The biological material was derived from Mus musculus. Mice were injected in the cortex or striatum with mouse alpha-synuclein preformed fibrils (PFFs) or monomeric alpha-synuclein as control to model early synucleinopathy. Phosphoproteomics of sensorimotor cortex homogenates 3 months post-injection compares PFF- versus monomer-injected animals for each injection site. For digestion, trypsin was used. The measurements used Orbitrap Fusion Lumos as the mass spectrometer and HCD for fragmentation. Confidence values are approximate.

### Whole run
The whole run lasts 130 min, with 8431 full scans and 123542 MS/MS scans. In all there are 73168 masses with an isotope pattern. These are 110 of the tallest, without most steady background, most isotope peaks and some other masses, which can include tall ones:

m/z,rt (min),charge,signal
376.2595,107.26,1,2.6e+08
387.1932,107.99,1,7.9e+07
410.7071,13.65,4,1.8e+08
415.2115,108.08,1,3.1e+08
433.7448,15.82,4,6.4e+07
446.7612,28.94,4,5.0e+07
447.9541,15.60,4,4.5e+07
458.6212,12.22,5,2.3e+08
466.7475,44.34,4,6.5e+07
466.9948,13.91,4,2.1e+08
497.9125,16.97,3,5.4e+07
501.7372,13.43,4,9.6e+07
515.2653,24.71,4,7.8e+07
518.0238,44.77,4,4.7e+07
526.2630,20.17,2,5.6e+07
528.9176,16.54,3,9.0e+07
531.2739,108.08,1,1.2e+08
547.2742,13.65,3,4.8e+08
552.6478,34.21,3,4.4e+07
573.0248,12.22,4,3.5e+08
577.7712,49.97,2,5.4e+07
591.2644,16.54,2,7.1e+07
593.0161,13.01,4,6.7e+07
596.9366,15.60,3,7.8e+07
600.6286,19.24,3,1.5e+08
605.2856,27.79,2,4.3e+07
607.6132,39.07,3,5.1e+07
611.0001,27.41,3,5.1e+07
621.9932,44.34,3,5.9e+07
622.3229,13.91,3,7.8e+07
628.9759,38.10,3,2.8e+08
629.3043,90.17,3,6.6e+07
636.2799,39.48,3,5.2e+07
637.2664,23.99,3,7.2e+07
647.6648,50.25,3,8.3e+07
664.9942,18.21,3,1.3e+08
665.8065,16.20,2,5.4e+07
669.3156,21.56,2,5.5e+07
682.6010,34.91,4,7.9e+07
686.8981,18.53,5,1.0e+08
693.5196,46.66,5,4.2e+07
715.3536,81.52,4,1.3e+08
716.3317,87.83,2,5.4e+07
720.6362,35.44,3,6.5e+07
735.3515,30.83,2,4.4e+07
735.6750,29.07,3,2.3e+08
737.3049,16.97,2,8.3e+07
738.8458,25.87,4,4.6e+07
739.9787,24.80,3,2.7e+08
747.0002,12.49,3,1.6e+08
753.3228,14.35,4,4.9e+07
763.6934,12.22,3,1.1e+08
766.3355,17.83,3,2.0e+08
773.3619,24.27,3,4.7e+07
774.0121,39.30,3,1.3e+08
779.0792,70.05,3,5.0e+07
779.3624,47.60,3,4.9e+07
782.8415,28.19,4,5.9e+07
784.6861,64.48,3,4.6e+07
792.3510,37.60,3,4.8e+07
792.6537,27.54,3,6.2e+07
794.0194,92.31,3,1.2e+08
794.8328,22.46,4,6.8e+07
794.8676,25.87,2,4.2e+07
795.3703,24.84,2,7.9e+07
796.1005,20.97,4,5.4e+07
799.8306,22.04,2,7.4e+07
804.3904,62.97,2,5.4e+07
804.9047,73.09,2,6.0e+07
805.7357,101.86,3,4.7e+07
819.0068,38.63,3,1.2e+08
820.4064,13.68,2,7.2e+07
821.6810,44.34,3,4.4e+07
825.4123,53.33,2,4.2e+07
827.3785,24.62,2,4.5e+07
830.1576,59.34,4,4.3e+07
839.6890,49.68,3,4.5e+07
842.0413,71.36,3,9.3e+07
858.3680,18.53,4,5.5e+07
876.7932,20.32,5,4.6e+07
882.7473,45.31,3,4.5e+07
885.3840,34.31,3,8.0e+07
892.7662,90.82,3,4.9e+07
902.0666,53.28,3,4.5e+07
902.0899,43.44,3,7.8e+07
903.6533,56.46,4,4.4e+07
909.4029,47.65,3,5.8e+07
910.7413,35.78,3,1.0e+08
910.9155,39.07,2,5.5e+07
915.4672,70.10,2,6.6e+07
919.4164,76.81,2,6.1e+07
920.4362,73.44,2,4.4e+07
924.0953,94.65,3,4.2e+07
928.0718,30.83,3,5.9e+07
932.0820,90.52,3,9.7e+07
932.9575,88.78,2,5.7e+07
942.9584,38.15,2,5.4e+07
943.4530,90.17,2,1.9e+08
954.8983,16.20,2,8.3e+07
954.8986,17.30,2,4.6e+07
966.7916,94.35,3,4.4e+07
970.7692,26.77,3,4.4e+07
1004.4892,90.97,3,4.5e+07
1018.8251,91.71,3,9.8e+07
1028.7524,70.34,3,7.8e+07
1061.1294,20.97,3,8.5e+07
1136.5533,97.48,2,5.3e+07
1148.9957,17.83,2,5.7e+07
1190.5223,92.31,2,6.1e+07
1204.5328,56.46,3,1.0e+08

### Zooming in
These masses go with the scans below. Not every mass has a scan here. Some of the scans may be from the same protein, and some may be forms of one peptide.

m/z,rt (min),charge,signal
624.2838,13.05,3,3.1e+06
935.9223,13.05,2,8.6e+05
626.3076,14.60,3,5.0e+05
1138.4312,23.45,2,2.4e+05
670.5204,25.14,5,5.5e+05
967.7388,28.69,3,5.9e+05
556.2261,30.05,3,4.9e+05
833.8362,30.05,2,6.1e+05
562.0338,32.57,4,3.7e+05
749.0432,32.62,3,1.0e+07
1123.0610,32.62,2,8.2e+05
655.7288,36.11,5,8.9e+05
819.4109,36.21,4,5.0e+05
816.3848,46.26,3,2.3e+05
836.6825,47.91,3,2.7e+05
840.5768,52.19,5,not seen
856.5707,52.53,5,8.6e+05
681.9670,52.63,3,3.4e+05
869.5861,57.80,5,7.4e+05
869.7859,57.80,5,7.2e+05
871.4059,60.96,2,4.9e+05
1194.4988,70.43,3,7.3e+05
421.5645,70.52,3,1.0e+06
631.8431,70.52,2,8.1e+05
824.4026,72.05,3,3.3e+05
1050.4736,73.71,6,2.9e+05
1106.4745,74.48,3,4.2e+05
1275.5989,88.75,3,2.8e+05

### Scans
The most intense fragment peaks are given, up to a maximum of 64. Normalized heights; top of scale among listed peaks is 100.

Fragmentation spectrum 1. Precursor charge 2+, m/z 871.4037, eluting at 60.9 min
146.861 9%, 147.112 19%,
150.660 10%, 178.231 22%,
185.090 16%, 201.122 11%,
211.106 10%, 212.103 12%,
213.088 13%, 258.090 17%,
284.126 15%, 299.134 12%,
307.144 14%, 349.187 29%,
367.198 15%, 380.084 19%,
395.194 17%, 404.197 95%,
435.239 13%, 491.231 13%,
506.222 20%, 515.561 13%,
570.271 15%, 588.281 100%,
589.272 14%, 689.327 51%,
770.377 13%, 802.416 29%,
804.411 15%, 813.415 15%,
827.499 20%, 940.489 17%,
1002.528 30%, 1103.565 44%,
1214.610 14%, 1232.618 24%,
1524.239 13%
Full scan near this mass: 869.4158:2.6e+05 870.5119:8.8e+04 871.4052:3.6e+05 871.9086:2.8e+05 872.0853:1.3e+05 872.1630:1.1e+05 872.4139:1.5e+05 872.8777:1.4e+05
Candidate peptides:
1) QTS(+79.97)LETSILTPSPC(+57.02)K (confidence 0.75)
2) QT(+79.97)SLETSILTPSPC(+57.02)K (confidence 0.15)
Same sequence; the site is what is uncertain.
Peak annotations (best match): y1 (147.11); internal PS (185.09); internal SI (201.12); b2-H2O (212.10); b2-NH3 (213.09); internal PC(+57.02) (258.09); b3-H3PO4 (299.13); y2 (307.14); b3-NH3 (380.08); y3 (404.20); y4 (491.23); y5-H2O (570.27); y5 (588.28); y6 (689.33); y7 (802.42); y9 (1002.53); y10 (1103.57); y11-H2O (1214.61); y11 (1232.62)

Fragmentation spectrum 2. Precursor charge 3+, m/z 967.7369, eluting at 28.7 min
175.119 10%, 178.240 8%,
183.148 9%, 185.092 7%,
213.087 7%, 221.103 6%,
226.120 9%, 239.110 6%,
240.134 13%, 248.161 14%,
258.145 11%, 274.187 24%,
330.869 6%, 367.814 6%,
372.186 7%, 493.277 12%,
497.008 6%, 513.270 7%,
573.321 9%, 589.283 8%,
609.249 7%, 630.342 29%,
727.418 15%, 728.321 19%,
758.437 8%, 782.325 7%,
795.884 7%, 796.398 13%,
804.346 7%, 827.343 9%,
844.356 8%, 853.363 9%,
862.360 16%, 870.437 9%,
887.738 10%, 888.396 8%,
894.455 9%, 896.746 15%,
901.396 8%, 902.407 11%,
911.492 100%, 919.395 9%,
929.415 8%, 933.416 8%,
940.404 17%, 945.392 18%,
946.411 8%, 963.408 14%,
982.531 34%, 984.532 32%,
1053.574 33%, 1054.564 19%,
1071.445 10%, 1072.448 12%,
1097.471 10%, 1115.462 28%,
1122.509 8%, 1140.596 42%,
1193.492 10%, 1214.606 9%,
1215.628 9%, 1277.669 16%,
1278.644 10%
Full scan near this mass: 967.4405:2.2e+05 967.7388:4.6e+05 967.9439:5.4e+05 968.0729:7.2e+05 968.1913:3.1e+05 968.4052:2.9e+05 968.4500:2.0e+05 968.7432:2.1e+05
Candidate peptides:
1) SRDESASETS(+79.97)T(+79.97)PSEHSAAPSPQVEVR (confidence 0.40)
2) SRDESASET(+79.97)ST(+79.97)PSEHSAAPSPQVEVR (confidence 0.10)
3) SRDESASETST(+79.97)PS(+79.97)EHSAAPSPQVEVR (confidence 0.10)
4) S(+79.97)RDESASETST(+79.97)PSEHSAAPSPQVEVR (confidence 0.05)
Same sequence; the site is what is uncertain.
Peak annotations (best match): y1 (175.12); internal AAP (240.13); y2 (274.19); y6 (727.42); y15 2+ (795.88); b8-H2O (844.36); b8 (862.36); y8-NH3 (894.46); y8 (911.49); b9-H2O (945.39); b9 (963.41); y9 (982.53); y10 (1053.57); y11 (1140.60); y12 (1277.67)

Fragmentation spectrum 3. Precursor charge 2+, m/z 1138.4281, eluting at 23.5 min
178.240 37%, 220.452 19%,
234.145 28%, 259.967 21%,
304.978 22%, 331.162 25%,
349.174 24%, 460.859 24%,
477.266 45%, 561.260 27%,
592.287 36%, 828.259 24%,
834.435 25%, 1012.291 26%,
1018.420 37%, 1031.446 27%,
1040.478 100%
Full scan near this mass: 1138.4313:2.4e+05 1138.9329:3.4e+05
Candidate peptides:
1) KTS(+79.97)FDENDS(+79.97)EELEDKDSK (confidence 0.45)
2) KT(+79.97)SFDENDS(+79.97)EELEDKDSK (confidence 0.40)
Same sequence; the site is what is uncertain.
Peak annotations (best match): y2 (234.15); y3-H2O (331.16); y3 (349.17); y4 (477.27); b5-H3PO4 (561.26); y5 (592.29); y7 (834.44)

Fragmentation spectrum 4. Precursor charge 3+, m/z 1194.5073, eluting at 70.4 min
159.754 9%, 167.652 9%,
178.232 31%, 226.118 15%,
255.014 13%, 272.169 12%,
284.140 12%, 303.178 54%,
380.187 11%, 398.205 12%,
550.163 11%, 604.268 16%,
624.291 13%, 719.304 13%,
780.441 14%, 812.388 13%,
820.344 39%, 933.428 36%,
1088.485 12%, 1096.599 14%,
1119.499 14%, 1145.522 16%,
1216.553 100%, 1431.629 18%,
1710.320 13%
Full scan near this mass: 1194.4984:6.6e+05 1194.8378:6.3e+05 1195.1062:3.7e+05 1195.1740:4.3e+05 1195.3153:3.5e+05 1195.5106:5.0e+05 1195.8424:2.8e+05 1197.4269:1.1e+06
Candidate peptides:
1) GKET(+79.97)PEPLVEEGPQS(+79.97)PEGESQPWLTDDADQR (confidence 0.85)
2) GKET(+79.97)PEPLVEEGPQSPEGES(+79.97)QPWLTDDADQR (confidence 0.05)
Same sequence; the site is what is uncertain.
Peak annotations (best match): internal PQ (226.12); internal PW (284.14); y2 (303.18); b4-H3PO4 (398.21); y5 (604.27); b6-H3PO4 (624.29); y6 (719.30); y7 (820.34); y8 (933.43); y9 (1119.50); y10 (1216.55); y12 (1431.63)

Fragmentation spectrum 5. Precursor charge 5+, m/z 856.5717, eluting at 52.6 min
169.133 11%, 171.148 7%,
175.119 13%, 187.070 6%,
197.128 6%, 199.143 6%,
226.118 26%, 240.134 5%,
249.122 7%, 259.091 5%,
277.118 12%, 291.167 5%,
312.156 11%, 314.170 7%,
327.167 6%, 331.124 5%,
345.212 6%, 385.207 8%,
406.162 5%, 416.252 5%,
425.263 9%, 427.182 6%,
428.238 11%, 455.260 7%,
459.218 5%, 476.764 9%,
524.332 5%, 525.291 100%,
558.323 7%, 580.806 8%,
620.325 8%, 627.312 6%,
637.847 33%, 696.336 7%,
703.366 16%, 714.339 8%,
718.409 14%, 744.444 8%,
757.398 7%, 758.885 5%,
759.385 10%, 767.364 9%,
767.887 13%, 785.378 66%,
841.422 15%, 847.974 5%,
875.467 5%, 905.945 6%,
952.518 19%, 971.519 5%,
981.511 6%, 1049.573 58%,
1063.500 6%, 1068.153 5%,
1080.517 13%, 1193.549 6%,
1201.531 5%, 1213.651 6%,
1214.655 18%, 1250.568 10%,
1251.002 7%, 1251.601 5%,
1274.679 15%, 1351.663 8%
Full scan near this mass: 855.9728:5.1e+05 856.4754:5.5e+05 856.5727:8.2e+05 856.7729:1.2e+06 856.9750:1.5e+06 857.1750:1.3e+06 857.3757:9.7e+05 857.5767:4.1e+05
Candidate peptides:
1) GSGEKPASAPVDDTES(+79.97)LHS(+79.97)QGEEEFEMPQPPHGHVLHR (confidence 0.45)
2) GSGEKPASAPVDDT(+79.97)ES(+79.97)LHSQGEEEFEMPQPPHGHVLHR (confidence 0.25)
3) GSGEKPASAPVDDT(+79.97)ESLHS(+79.97)QGEEEFEMPQPPHGHVLHR (confidence 0.25)
Same sequence; the site is what is uncertain.
Peak annotations (best match): internal PV-CO (169.13); y1 (175.12); internal GE (187.07); internal PV (197.13); internal PQ (226.12); internal EF-CO (249.12); internal EE (259.09); internal EF (277.12); internal PVD (312.16); internal PASA (327.17); b4 (331.12); internal EEF (406.16); y3 (425.26); internal PVDD (427.18); y7 2+ (428.24); b5 (459.22); y8 2+ (476.76); y4 (524.33); y9 2+ (525.29); y10-NH3 2+ (580.81); b7 (627.31); y11 2+ (637.85); b8-H2O (696.34); y12 2+ (703.37); b8 (714.34); y6 (718.41); y13-H2O 2+ (758.89); y13-H2O 2+ 13C (759.39); b9-H2O (767.36); y13 2+ (767.89); b9 (785.38); y14 2+ (841.42); y15 2+ (905.95); y8 (952.52); y9 (1049.57); y18 2+ (1063.50); b13-H2O (1193.55); y11 (1274.68)

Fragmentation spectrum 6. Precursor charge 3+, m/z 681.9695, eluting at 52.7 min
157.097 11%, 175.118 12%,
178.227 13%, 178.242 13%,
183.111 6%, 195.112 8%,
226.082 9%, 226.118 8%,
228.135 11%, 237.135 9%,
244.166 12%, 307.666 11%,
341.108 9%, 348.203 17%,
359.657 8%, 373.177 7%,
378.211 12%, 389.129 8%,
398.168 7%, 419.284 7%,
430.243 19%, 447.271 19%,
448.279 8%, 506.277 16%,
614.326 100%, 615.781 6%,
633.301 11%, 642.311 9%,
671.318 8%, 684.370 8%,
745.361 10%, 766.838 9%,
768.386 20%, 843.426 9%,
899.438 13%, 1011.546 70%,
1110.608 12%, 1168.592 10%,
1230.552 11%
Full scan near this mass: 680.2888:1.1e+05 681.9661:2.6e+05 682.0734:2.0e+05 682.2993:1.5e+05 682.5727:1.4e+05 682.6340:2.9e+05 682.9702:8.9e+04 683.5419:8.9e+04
Candidate peptides:
1) INSVSSQFS(+79.97)DGPMPSPSAR (confidence 0.80)
Peak annotations: y1 (175.12); b2 (228.14); y6 2+ (307.67); y4 (430.24); y6 (614.33); y12-H3PO4 2+ (615.78); y7 (745.36); y15-H3PO4 2+ (766.84); y9 (899.44); y12-H3PO4 (1230.55)

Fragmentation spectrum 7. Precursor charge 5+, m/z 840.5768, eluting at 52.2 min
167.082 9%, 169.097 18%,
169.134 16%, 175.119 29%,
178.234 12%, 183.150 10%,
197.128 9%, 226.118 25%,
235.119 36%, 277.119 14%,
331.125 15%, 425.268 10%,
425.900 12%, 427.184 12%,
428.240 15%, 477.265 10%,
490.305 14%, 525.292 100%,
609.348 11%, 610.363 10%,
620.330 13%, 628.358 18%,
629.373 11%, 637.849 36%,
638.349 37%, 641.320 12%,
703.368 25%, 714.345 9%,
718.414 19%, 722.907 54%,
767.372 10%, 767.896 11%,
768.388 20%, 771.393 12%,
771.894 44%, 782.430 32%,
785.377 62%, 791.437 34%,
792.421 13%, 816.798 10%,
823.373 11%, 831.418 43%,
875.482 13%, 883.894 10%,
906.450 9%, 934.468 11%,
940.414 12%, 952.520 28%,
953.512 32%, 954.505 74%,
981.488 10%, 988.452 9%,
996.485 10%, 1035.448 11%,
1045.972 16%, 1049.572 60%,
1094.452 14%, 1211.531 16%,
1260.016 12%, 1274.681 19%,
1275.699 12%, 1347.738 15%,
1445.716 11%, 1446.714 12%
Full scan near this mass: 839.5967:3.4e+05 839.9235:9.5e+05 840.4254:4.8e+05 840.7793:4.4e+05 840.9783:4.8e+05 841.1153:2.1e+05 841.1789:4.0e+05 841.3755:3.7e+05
Candidate peptides:
1) GSGEKPASAPVDDTES(+79.97)LHSQGEEEFEMPQPPHGHVLHR (confidence 0.35)
2) GSGEKPASAPVDDTESLHS(+79.97)QGEEEFEMPQPPHGHVLHR (confidence 0.30)
3) GSGEKPASAPVDDT(+79.97)ESLHSQGEEEFEMPQPPHGHVLHR (confidence 0.25)
Same sequence; the site is what is uncertain.
Peak annotations (best match): y1 (175.12); b4 (331.13); y3 (425.27); internal PVDD (427.18); y7 2+ (428.24); y9 2+ (525.29); y11 2+ (637.85); y11 2+ 13C (638.35); y12 2+ (703.37); b8 (714.35); y6 (718.41); b9-H2O (767.37); y13 2+ (767.90); b9 (785.38); y8 (952.52); a11 (953.51); b11 (981.49); b20-H3PO4 2+ (988.45); y9 (1049.57); b13 (1211.53); y11 (1274.68)

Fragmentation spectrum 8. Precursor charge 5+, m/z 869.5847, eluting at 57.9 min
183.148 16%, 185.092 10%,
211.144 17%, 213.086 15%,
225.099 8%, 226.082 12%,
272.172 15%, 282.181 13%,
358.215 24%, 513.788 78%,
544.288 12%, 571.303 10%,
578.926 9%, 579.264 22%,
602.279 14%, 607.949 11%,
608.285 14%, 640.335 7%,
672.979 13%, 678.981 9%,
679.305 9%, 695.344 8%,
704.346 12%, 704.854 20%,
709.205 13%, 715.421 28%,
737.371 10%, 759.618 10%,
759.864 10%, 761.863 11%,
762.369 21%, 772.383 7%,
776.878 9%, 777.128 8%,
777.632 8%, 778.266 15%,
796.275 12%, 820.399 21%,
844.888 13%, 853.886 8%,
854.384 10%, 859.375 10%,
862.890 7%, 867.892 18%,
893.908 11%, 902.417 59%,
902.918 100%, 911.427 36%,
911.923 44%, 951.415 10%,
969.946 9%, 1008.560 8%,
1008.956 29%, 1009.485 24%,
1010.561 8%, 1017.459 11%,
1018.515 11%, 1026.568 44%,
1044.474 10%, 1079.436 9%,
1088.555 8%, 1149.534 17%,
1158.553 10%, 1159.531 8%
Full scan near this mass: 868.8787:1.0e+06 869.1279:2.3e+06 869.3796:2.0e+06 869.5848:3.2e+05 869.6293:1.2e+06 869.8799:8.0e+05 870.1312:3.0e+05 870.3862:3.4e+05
Candidate peptides:
1) APSDDGSLKS(+79.97)SS(+79.97)PTSHWKPLAPDPSDDEHDPVDSISRPR with an M+1 precursor (confidence 0.10)
2) APS(+79.97)DDGSLKSSS(+79.97)PTSHWKPLAPDPSDDEHDPVDSISRPR with an M+1 precursor (confidence 0.10)
3) APSDDGSLKSS(+79.97)S(+79.97)PTSHWKPLAPDPSDDEHDPVDSISRPR with an M+1 precursor (confidence 0.10)
4) APSDDGS(+79.97)LKSSS(+79.97)PTSHWKPLAPDPSDDEHDPVDSISRPR with an M+1 precursor (confidence 0.10)
Same sequence; the site is what is uncertain.
Peak annotations (best match): internal PL-CO (183.15); internal PS (185.09); internal PL (211.14); internal PD (213.09); internal SH (225.10); y2 (272.17); internal PLA (282.18); y6 2+ (358.22); y9 2+ (513.79); y10 2+ (571.30); y16 3+ (607.95); y16 3+ 13C (608.29); y12-H2O 2+ (695.34); y12 2+ (704.35); y12 2+ 13C (704.85); y6 (715.42); internal PTSHWK (737.37); y13 2+ (761.86); y13 2+ 13C (762.37); y15-H2O 2+ (853.89); b9-NH3 (854.38); y15 2+ (862.89); y16-H2O 2+ (902.42); y16-NH3 2+ (902.92); y16 2+ (911.43); y16 2+ 13C (911.92); y9-H2O (1008.56); y18-NH3 2+ (1008.96); y18 2+ (1017.46); y9 (1026.57); y19-NH3 2+ (1044.47); y21-NH3 2+ (1149.53)

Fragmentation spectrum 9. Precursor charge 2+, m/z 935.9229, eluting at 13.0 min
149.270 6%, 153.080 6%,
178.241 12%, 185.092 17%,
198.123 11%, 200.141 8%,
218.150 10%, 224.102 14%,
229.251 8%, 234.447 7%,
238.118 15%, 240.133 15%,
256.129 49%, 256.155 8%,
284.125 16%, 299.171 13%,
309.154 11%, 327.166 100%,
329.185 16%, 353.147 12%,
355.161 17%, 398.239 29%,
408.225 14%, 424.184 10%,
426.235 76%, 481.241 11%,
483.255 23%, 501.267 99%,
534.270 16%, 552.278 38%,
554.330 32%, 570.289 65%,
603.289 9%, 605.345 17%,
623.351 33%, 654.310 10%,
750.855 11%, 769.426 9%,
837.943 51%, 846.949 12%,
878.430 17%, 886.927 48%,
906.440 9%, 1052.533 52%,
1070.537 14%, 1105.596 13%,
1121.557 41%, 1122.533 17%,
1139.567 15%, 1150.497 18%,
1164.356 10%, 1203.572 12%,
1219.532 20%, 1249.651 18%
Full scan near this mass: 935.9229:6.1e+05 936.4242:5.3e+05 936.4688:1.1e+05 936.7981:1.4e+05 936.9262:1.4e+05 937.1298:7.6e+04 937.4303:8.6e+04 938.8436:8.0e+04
Candidate peptides:
1) SPAAVKS(+79.97)PGEAKS(+79.97)PGEAK (confidence 0.99)
Peak annotations: b2 (185.09); y2-H2O (200.14); y2 (218.15); b3-H2O (238.12); internal PAA (240.13); b3 (256.13); internal PGE (284.13); a4 (299.17); b4-H2O (309.15); b4 (327.17); y3-H2O (329.19); internal PGEA (355.16); a5 (398.24); b5-H2O (408.23); b5 (426.24); y5-H2O (483.26); y5 (501.27); b6 (554.33); y6-H3PO4 (570.29); b7-H3PO4 (623.35); y8-H3PO4 (769.43); prec-H3PO4 2+ (886.93); y11-H3PO4 (1052.53); b12-H3PO4 (1105.60); b12 (1203.57); y12-H3PO4 (1219.53)

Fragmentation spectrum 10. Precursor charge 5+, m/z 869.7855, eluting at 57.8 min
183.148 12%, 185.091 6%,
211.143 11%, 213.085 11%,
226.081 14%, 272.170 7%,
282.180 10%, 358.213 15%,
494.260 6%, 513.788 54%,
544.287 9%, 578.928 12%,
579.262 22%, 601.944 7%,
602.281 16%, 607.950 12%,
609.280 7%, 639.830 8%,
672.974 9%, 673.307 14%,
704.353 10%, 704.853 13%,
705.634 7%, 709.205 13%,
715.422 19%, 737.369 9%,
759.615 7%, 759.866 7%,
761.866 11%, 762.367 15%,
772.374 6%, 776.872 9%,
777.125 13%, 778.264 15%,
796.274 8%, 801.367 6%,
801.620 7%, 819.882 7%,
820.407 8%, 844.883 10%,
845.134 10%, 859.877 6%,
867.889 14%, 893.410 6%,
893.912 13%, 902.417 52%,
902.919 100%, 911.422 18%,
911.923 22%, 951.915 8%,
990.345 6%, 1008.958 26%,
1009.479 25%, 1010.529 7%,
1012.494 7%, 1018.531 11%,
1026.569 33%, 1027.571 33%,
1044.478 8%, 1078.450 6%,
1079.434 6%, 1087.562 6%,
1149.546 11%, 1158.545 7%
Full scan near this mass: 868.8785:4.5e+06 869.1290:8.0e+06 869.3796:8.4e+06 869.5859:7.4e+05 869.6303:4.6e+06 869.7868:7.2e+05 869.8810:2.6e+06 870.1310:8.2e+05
Candidate peptides:
1) APSDDGSLKS(+79.97)SS(+79.97)PTSHWKPLAPDPSDDEHDPVDSISRPR with an M+2 precursor (confidence 0.05)
2) APS(+79.97)DDGSLKSSS(+79.97)PTSHWKPLAPDPSDDEHDPVDSISRPR with an M+2 precursor (confidence 0.05)
3) APSDDGSLKSS(+79.97)S(+79.97)PTSHWKPLAPDPSDDEHDPVDSISRPR with an M+2 precursor (confidence 0.05)
4) APSDDGS(+79.97)LKSSS(+79.97)PTSHWKPLAPDPSDDEHDPVDSISRPR with an M+2 precursor (confidence 0.05)
Same sequence; the site is what is uncertain.
Peak annotations (best match): internal PL-CO (183.15); internal PS (185.09); internal PL (211.14); internal PD (213.09); y2 (272.17); internal PLA (282.18); y6 2+ (358.21); internal PLAPD (494.26); y9 2+ (513.79); y16 3+ (607.95); internal PTSHW (609.28); y11 2+ (639.83); y12 2+ (704.35); y12 2+ 13C (704.85); y6 (715.42); internal PTSHWK (737.37); y13 2+ (761.87); y13 2+ 13C (762.37); y21 3+ (772.37); y16-H2O 2+ (902.42); y16-H2O 2+ 13C (902.92); y16 2+ (911.42); y16 2+ 13C (911.92); y18-NH3 2+ (1008.96); y9 (1026.57); y9 13C (1027.57); y21-NH3 2+ (1149.55)

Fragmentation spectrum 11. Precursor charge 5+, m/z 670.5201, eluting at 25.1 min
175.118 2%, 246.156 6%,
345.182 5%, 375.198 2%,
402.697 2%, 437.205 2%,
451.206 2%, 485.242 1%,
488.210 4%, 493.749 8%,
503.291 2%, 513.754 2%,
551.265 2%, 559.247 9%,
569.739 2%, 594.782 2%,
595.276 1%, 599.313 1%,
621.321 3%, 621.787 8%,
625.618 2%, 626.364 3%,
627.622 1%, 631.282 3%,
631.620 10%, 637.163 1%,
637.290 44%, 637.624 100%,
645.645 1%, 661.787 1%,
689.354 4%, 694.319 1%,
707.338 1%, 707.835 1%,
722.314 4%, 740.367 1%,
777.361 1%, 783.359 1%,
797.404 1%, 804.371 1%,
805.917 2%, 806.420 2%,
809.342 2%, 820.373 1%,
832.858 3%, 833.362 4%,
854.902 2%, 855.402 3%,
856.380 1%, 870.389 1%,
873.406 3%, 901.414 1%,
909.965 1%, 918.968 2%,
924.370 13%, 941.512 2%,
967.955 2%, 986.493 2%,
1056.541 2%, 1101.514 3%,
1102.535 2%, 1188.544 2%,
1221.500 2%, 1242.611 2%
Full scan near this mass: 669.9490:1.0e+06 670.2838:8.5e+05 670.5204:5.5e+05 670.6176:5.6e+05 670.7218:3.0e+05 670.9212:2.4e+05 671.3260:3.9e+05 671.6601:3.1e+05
Candidate peptides:
1) KTHSAASGTQGSSVNPEPLHSSLDKHGPDT(+79.97)PK with an M+1 precursor (confidence 0.40)
2) KTHSAASGTQGSSVNPEPLHS(+79.97)SLDKHGPDTPK with an M+1 precursor (confidence 0.10)
3) KTHSAASGTQGSSVNPEPLHSS(+79.97)LDKHGPDTPK with an M+1 precursor (confidence 0.05)
Same sequence; the site is what is uncertain.
Peak annotations (best match): b10 2+ (485.24); b11 2+ (513.75); y17 3+ (645.65); b15 2+ (707.34); b15 2+ 13C (707.84); b8 (740.37); y15-H3PO4 2+ (805.92); y15-H3PO4 2+ 13C (806.42); b17 2+ (820.37); y15 2+ (854.90); y15 2+ 13C (855.40); y17-H3PO4 2+ (918.97); y17 2+ (967.96)

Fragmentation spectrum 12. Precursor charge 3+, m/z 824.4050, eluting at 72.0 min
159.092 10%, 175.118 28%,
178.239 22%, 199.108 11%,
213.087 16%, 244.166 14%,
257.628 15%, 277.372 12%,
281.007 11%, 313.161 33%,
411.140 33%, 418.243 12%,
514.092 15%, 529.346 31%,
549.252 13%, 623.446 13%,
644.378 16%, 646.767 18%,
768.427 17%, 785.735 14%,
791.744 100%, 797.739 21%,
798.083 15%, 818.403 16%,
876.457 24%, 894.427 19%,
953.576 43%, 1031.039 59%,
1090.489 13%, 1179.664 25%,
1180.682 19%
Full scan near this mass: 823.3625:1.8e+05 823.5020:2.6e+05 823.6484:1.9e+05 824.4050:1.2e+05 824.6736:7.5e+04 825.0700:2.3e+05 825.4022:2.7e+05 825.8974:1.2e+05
Candidate peptides:
1) SRS(+79.97)PPDRDATEPEPLVDQLIR (confidence 0.85)
Peak annotations: y1 (175.12); internal PD (213.09); b3-H3PO4 (313.16); b3 (411.14); y4 (529.35); y5 (644.38); b11 2+ (646.77); prec-H3PO4 3+ (791.74); prec-H2O 3+ (818.40); y15 2+ (876.46); y8 (953.58); y18 2+ (1031.04); y10 (1179.66)

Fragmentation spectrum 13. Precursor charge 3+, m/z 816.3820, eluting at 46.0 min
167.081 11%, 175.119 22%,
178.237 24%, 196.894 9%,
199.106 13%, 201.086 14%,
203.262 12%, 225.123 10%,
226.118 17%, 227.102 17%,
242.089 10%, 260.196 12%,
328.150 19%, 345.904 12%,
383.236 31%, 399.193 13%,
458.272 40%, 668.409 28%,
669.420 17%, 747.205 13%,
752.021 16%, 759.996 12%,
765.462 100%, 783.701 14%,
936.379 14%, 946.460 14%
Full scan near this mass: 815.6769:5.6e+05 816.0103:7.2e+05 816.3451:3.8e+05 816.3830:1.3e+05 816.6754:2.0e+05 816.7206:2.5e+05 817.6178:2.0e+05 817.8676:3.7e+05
Candidate peptides:
1) AETTEKDAVTEDS(+79.97)PQPPLPSVR (confidence 0.45)
2) AETTEKDAVT(+79.97)EDSPQPPLPSVR (confidence 0.05)
Same sequence; the site is what is uncertain.
Peak annotations (best match): y1 (175.12); b2 (201.09); internal PQ (226.12); y7 2+ (383.24); y4 (458.27); y6 (668.41); y7 (765.46)

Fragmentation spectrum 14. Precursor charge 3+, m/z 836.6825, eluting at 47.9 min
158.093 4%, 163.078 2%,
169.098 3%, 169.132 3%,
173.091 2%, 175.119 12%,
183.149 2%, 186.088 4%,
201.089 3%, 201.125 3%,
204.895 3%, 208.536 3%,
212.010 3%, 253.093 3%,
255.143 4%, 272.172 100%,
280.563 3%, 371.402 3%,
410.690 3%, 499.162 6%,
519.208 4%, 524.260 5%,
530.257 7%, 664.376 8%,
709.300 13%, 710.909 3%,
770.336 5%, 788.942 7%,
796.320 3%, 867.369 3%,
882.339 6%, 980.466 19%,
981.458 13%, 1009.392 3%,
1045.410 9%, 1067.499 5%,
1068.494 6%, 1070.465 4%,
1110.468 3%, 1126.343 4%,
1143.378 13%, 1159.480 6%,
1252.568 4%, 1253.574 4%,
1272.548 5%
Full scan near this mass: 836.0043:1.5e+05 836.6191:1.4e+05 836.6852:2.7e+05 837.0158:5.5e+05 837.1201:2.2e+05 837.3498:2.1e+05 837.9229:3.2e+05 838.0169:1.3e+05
Candidate peptides:
1) S(+79.97)QNSHGSSDYINASPIMDHDPR (confidence 0.25)
2) SQNS(+79.97)HGSSDYINASPIMDHDPR (confidence 0.25)
3) SQNSHGSS(+79.97)DYINASPIMDHDPR (confidence 0.20)
4) SQNSHGS(+79.97)SDYINASPIMDHDPR (confidence 0.15)
Same sequence; the site is what is uncertain.
Peak annotations (best match): y1-NH3 (158.09); y1 (175.12); internal NA (186.09); internal DH (253.09); y2-NH3 (255.14); y2 (272.17); internal MDHD (499.16); y4 (524.26); internal PIMDHD (709.30); y6 (770.34); b9-H3PO4 (882.34); y8 (980.47); b10-H3PO4 (1045.41); y9 (1067.50); y9 13C (1068.49); b10-NH3 (1126.34); b10 (1143.38); y11 (1252.57); y11 13C (1253.57); b12-H3PO4 (1272.55)

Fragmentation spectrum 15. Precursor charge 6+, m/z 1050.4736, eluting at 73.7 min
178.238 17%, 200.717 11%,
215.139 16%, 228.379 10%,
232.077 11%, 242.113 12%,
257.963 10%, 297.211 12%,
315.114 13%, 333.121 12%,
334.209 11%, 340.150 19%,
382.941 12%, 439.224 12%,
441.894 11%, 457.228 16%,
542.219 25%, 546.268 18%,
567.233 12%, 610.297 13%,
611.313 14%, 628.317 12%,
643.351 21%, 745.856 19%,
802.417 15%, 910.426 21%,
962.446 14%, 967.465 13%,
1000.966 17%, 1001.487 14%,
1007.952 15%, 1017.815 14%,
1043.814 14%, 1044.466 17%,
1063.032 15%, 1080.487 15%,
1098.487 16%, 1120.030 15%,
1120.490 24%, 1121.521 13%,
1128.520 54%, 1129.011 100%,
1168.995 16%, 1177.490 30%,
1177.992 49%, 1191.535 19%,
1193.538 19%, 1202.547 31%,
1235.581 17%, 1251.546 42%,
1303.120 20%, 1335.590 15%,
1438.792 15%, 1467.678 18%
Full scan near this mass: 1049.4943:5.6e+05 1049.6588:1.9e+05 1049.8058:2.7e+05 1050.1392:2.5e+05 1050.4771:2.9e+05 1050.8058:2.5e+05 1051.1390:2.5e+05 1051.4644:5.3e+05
Candidate peptides: no peptide assigned

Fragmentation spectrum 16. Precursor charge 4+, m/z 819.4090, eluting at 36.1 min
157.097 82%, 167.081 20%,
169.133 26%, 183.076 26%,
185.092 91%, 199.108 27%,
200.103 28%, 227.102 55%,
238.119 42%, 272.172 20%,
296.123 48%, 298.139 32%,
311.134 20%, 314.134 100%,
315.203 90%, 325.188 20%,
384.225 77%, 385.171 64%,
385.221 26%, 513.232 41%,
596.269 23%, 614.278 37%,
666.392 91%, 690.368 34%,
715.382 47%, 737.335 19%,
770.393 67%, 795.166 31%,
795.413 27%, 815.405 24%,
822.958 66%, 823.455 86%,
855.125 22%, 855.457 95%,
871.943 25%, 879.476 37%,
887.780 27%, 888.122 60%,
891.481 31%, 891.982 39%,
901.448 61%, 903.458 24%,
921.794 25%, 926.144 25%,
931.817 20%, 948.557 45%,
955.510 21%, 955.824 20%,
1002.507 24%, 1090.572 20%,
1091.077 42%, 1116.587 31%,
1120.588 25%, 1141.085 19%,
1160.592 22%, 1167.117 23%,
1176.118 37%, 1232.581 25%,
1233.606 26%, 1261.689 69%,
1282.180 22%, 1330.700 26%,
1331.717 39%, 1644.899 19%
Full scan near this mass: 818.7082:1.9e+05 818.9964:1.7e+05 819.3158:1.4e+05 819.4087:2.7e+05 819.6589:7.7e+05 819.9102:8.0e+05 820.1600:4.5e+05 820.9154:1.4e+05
Candidate peptides:
1) SPEAQTPVQEEAKHPTDIRPPEQVKS(+79.97)PAK (confidence 0.90)
Peak annotations: a2 (157.10); b2-H2O (167.08); b2 (185.09); internal TP (199.11); internal AQ (200.10); internal PE (227.10); b3-H2O (296.12); internal PEA (298.14); b3 (314.13); y3 (315.20); internal PVQ (325.19); y4-H3PO4 (384.23); b4 (385.17); internal DIR (385.22); b5 (513.23); b6-H2O (596.27); b6 (614.28); y12-H3PO4 2+ (666.39); y12 2+ (715.38); b21 3+ (770.39); b15 2+ (815.41); y15-H3PO4 2+ (822.96); y15-H3PO4 2+ 13C (823.46); y15 2+ (871.94); y23 3+ (887.78); y23 3+ 13C (888.12); y16-H3PO4 2+ (891.48); y16-H3PO4 2+ 13C (891.98); b25 3+ (931.82); y23-H3PO4 2+ (1282.18); y15-H3PO4 (1644.90)

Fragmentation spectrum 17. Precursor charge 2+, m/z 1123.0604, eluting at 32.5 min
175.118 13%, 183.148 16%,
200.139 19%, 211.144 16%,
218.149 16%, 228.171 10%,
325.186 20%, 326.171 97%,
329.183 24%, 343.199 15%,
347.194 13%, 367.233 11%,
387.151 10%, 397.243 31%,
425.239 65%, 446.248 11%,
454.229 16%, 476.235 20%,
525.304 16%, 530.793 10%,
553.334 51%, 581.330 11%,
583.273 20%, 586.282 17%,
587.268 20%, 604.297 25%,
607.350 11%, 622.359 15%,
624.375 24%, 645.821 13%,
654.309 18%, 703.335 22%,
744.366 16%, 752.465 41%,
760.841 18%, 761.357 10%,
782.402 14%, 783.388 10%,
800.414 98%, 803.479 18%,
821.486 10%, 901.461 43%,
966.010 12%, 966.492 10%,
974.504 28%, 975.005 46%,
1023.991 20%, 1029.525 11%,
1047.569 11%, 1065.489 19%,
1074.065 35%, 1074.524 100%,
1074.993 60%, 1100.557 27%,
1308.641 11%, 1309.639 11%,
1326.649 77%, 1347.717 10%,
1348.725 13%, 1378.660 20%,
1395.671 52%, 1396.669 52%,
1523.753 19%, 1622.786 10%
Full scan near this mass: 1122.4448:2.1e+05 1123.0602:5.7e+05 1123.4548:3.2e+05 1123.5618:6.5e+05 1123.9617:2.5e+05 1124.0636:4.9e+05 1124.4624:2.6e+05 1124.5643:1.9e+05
Candidate peptides:
1) AKPLDVKS(+79.97)PEAQTPVQEEAK (confidence 0.99)
Peak annotations: internal PL-CO (183.15); b2 (200.14); internal PL (211.14); y2 (218.15); internal VK (228.17); internal PVQ (325.19); internal PLD (326.17); y3-H2O (329.18); internal DVK (343.20); y3 (347.19); internal QEE (387.15); internal PLDV (425.24); internal PVQE (454.23); y4 (476.24); b5 (525.30); internal PLDVK (553.33); internal PVQEE (583.27); y5-H2O (586.28); y5-NH3 (587.27); y5 (604.30); b6-NH3 (607.35); b6 (624.38); internal PVQEEA (654.31); b7 (752.47); y7-H2O (782.40); y7-NH3 (783.39); y7 (800.41); b8-H3PO4 (821.49); y8 (901.46); y18-H3PO4 2+ (974.50); y18-H3PO4 2+ 13C (975.01); y9 (1029.53); prec-H3PO4 2+ (1074.07); y10 (1100.56); y12-H2O (1308.64); y12-NH3 (1309.64); y12 (1326.65); b13-H3PO4 (1347.72); b13-H3PO4 13C (1348.73); y13-H3PO4 (1395.67); y13-H3PO4 13C (1396.67); y14-H3PO4 (1523.75)

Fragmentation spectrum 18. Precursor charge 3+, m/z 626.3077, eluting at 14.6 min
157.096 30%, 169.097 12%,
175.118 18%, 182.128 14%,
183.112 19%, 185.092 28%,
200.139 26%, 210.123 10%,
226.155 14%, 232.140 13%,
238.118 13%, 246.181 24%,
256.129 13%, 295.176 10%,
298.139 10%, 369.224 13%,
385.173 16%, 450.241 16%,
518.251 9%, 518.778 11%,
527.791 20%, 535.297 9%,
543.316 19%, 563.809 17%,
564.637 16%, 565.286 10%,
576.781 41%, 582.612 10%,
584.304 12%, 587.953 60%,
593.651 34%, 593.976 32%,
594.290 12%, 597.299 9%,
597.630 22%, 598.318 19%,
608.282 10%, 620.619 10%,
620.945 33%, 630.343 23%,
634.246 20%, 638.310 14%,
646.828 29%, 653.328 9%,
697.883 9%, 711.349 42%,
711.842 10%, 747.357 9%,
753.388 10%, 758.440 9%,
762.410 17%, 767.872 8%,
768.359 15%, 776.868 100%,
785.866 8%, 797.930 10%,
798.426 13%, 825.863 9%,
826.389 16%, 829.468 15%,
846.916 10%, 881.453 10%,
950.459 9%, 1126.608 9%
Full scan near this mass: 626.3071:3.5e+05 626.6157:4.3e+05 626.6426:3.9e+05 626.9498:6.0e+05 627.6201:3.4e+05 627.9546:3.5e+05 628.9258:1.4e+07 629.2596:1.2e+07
Candidate peptides:
1) SPAEAKS(+79.97)PAEAKSPAEVK (confidence 0.99)
Peak annotations: a2 (157.10); b2 (185.09); b3-H2O (238.12); y2 (246.18); b3 (256.13); internal PAE (298.14); b4 (385.17); y5 (543.32); y11 2+ (563.81); b6 (584.30); prec-H3PO4 3+ (593.65); y17 3+ (597.30); y12-H3PO4 2+ (598.32); y6 (630.34); y12-H2O 2+ (638.31); b7-H3PO4 (653.33); y14-H3PO4 2+ (697.88); y13 2+ (711.35); y7 (758.44); y15-H3PO4 2+ (762.41); y16-H3PO4 2+ (797.93); y16-H3PO4 2+ 13C (798.43); y8 (829.47); y16 2+ (846.92); b10-H3PO4 (950.46); y11 (1126.61)

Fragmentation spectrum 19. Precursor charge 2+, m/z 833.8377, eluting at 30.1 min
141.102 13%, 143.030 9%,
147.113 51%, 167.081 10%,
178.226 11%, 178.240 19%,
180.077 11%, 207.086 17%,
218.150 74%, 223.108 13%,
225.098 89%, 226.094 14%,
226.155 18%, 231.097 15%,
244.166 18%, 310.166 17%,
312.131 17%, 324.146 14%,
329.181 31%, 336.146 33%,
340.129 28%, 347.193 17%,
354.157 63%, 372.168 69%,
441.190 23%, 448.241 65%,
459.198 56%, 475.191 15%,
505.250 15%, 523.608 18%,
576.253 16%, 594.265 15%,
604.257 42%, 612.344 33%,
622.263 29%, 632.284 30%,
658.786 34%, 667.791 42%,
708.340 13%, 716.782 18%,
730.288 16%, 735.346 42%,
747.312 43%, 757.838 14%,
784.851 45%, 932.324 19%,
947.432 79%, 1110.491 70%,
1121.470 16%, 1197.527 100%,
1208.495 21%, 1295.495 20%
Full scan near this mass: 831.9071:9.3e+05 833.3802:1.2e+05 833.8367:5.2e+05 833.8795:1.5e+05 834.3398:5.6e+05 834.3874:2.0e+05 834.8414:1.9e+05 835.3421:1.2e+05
Candidate peptides:
1) FSHSYLSDS(+79.97)DTEAK (confidence 0.85)
2) FSHSYLS(+79.97)DSDTEAK (confidence 0.10)
Same sequence; the site is what is uncertain.
Peak annotations (best match): y1 (147.11); internal SH-H2O (207.09); y2 (218.15); internal SH (225.10); internal TE (231.10); internal SHS (312.13); y3-H2O (329.18); y3 (347.19); b3-H2O (354.16); b3 (372.17); b4-H2O (441.19); y4 (448.24); b4 (459.20); internal SHSY (475.19); a5 (594.27); b5-H2O (604.26); b5 (622.26); y6-H3PO4 (632.28); y12-H3PO4 2+ (667.79); y12 2+ (716.78); b6 (735.35); y7-H3PO4 (747.31); prec-H3PO4 2+ (784.85); y8 (932.32); y9-H3PO4 (947.43); y10-H3PO4 (1110.49); y11-H3PO4 (1197.53); y11 (1295.50)

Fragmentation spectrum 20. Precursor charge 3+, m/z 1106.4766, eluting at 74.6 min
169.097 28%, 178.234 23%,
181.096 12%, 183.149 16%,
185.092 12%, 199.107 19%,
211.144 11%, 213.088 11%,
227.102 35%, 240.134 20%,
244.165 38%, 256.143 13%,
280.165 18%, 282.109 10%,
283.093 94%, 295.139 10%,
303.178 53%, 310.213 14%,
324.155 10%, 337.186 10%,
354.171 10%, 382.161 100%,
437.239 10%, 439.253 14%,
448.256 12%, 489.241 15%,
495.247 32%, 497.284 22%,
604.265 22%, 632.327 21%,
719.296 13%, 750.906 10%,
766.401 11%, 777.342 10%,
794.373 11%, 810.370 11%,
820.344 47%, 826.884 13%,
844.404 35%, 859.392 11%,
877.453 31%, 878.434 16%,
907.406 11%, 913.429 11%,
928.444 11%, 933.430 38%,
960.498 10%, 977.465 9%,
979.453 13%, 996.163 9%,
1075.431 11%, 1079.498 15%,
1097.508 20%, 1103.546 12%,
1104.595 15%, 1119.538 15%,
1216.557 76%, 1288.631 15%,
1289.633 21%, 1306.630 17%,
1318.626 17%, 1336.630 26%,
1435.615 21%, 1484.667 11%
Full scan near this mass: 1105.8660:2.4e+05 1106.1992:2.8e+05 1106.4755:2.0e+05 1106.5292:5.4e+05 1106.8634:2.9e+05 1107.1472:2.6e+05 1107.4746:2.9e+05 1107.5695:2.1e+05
Candidate peptides:
1) ETPEPLVEEGPQSPEGES(+79.97)QPWLTDDADQR with an M+1 precursor (confidence 0.35)
2) ETPEPLVEEGPQS(+79.97)PEGESQPWLTDDADQR with an M+1 precursor (confidence 0.30)
3) ET(+79.97)PEPLVEEGPQSPEGESQPWLTDDADQR with an M+1 precursor (confidence 0.25)
Same sequence; the site is what is uncertain.
Peak annotations (best match): b2-H2O (213.09); y2 (303.18); internal PLV (310.21); internal PEP (324.16); internal PEPL (437.24); internal EPLV (439.25); y4 (489.24); y5 (604.27); y6 (719.30); b7 (766.40); y7 (820.34); y8 (933.43); y10 (1216.56); b12 (1306.63)

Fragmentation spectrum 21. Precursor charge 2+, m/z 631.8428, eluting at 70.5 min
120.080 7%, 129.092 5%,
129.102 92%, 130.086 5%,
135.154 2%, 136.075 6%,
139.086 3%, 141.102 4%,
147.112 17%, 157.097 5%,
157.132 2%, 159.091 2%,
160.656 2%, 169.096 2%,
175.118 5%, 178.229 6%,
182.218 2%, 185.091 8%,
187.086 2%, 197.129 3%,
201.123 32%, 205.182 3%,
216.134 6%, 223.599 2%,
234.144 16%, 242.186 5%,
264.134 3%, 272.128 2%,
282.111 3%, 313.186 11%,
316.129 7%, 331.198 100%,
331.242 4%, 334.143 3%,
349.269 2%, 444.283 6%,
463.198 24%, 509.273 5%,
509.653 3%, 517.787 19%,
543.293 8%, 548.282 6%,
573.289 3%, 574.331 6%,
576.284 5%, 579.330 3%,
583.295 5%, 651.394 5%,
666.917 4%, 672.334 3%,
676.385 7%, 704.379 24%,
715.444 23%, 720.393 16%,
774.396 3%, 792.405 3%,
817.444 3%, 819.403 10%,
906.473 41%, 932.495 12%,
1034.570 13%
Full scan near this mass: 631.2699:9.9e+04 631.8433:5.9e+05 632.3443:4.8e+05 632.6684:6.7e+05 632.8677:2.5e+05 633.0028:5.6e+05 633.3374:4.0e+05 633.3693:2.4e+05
Candidate peptides:
1) DIKWEFIPSK (confidence 0.99)
Peak annotations: imm(F) (120.08); y1-H2O (129.10); y1-NH3 (130.09); y1 (147.11); internal PS-CO (157.10); imm(W) (159.09); internal PS (185.09); a2 (201.12); y2-H2O (216.13); y2 (234.14); internal IK (242.19); y3-H2O (313.19); internal WE (316.13); y3 (331.20); y4 (444.28); internal WEF (463.20); y8-NH3 2+ (509.27); y8 2+ (517.79); b4 (543.29); y9 2+ (574.33); internal WEFI (576.28); b5 (672.33); y6 (720.39); b6 (819.40); y7 (906.47); b7 (932.50); y8 (1034.57)

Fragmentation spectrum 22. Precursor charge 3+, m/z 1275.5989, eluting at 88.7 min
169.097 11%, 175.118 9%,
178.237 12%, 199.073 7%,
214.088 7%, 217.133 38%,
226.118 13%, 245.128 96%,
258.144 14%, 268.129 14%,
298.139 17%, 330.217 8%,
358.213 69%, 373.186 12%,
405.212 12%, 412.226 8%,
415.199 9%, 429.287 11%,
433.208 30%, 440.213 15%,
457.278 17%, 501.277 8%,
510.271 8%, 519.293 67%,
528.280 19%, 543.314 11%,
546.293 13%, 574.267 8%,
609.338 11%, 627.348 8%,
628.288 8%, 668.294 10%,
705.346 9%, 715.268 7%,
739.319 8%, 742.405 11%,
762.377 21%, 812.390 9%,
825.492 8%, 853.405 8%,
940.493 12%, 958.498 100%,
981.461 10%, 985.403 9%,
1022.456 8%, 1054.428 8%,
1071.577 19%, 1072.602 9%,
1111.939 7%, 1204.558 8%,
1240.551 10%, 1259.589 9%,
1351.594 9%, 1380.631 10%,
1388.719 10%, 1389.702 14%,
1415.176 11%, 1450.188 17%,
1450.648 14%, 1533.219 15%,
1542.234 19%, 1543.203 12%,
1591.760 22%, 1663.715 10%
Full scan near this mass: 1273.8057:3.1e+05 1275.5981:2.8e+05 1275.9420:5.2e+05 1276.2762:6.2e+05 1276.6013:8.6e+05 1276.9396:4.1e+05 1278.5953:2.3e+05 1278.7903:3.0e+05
Candidate peptides:
1) STPFIVPSS(+79.97)PTEQGGRKDEPMDMSVIPVGGEPFQK (confidence 0.70)
2) STPFIVPS(+79.97)SPTEQGGRKDEPMDMSVIPVGGEPFQK (confidence 0.20)
Same sequence; the site is what is uncertain.
Peak annotations (best match): a3 (258.14); b3-H2O (268.13); internal PFI (358.21); internal PFQ (373.19); y3-NH3 (405.21); b4-H2O (415.20); b4 (433.21); internal PVGGE (440.21); internal PFIV (457.28); y4-H2O (501.28); y4 (519.29); b5-H2O (528.28); b5 (546.29); b6-H2O (627.35); y6 (705.35); b7 (742.41); y7 (762.38); y9-H2O (940.49); y9 (958.50); y10 (1071.58); y13 (1388.72); y26 2+ (1415.18)

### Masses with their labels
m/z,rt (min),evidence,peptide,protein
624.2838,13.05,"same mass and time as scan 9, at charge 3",SPAAVKS(+79.97)PGEAKS(+79.97)PGEAK,Nefh
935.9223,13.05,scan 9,SPAAVKS(+79.97)PGEAKS(+79.97)PGEAK,Nefh
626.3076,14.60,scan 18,SPAEAKS(+79.97)PAEAKSPAEVK,Nefh
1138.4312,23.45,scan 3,KTS(+79.97)FDENDS(+79.97)EELEDKDSK (site uncertain),Eif5b
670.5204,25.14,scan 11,KTHSAASGTQGSSVNPEPLHSSLDKHGPDT(+79.97)PK with an M+1 precursor (only a guess),"Tsc1, if the peptide is right"
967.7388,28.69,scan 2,SRDESASETS(+79.97)T(+79.97)PSEHSAAPSPQVEVR (only a guess),"Myo18a (or a close relative), if the peptide is right"
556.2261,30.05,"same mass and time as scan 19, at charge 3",FSHSYLSDS(+79.97)DTEAK (site uncertain),Myo18a (or a close relative)
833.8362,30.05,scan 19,FSHSYLSDS(+79.97)DTEAK (site uncertain),Myo18a (or a close relative)
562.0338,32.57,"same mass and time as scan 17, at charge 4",AKPLDVKS(+79.97)PEAQTPVQEEAK,Nefh
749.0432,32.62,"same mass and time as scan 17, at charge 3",AKPLDVKS(+79.97)PEAQTPVQEEAK,Nefh
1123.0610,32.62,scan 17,AKPLDVKS(+79.97)PEAQTPVQEEAK,Nefh
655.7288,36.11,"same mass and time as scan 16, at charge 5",SPEAQTPVQEEAKHPTDIRPPEQVKS(+79.97)PAK,Nefh
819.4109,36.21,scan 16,SPEAQTPVQEEAKHPTDIRPPEQVKS(+79.97)PAK,Nefh
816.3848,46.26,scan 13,AETTEKDAVTEDS(+79.97)PQPPLPSVR (only a guess),"Tp53bp1, if the peptide is right"
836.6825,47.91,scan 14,S(+79.97)QNSHGSSDYINASPIMDHDPR (site uncertain),Ptprn2
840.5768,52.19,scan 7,GSGEKPASAPVDDTES(+79.97)LHSQGEEEFEMPQPPHGHVLHR (site uncertain),Tp53bp1
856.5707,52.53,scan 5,GSGEKPASAPVDDTES(+79.97)LHS(+79.97)QGEEEFEMPQPPHGHVLHR (site uncertain),Tp53bp1
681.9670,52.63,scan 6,INSVSSQFS(+79.97)DGPMPSPSAR (uncertain),"Ptprn2, if the peptide is right"
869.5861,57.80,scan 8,APSDDGSLKS(+79.97)SS(+79.97)PTSHWKPLAPDPSDDEHDPVDSISRPR with an M+1 precursor (only a guess),"Myo18a (or a close relative), if the peptide is right"
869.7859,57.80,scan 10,APSDDGSLKS(+79.97)SS(+79.97)PTSHWKPLAPDPSDDEHDPVDSISRPR with an M+2 precursor (only a guess),"Myo18a (or a close relative), if the peptide is right"
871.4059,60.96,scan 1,QTS(+79.97)LETSILTPSPC(+57.02)K (site uncertain),Tsc1
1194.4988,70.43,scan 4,GKET(+79.97)PEPLVEEGPQS(+79.97)PEGESQPWLTDDADQR (site uncertain),Cracd
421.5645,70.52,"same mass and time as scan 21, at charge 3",DIKWEFIPSK,Atp6v1a
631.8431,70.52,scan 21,DIKWEFIPSK,Atp6v1a
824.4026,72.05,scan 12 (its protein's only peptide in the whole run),SRS(+79.97)PPDRDATEPEPLVDQLIR,Fbxw8 (rests on one peptide)
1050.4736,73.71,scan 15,no label,-
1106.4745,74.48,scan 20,ETPEPLVEEGPQSPEGES(+79.97)QPWLTDDADQR with an M+1 precursor (site uncertain),Cracd
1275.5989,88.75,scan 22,STPFIVPSS(+79.97)PTEQGGRKDEPMDMSVIPVGGEPFQK (site uncertain),Tp53bp1

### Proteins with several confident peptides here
- Scans 4 and 20: 2 peptides of Capping protein-inhibiting regulator of actin dynamics (Cracd, Q5PR69). These scans cover residues 479-509 of its 1291 residues.
- Scans 5, 7 and 22: 2 peptides of TP53-binding protein 1 (Tp53bp1, P70399). These scans cover residues 374-408 and 1198-1235 of its 1969 residues. Scan 13 may belong here too.
- Scans 9, 16, 17 and 18: 4 peptides of Neurofilament heavy polypeptide (Nefh, P19246). These scans cover residues 661-678, 733-750 and 827-862 of its 1090 residues.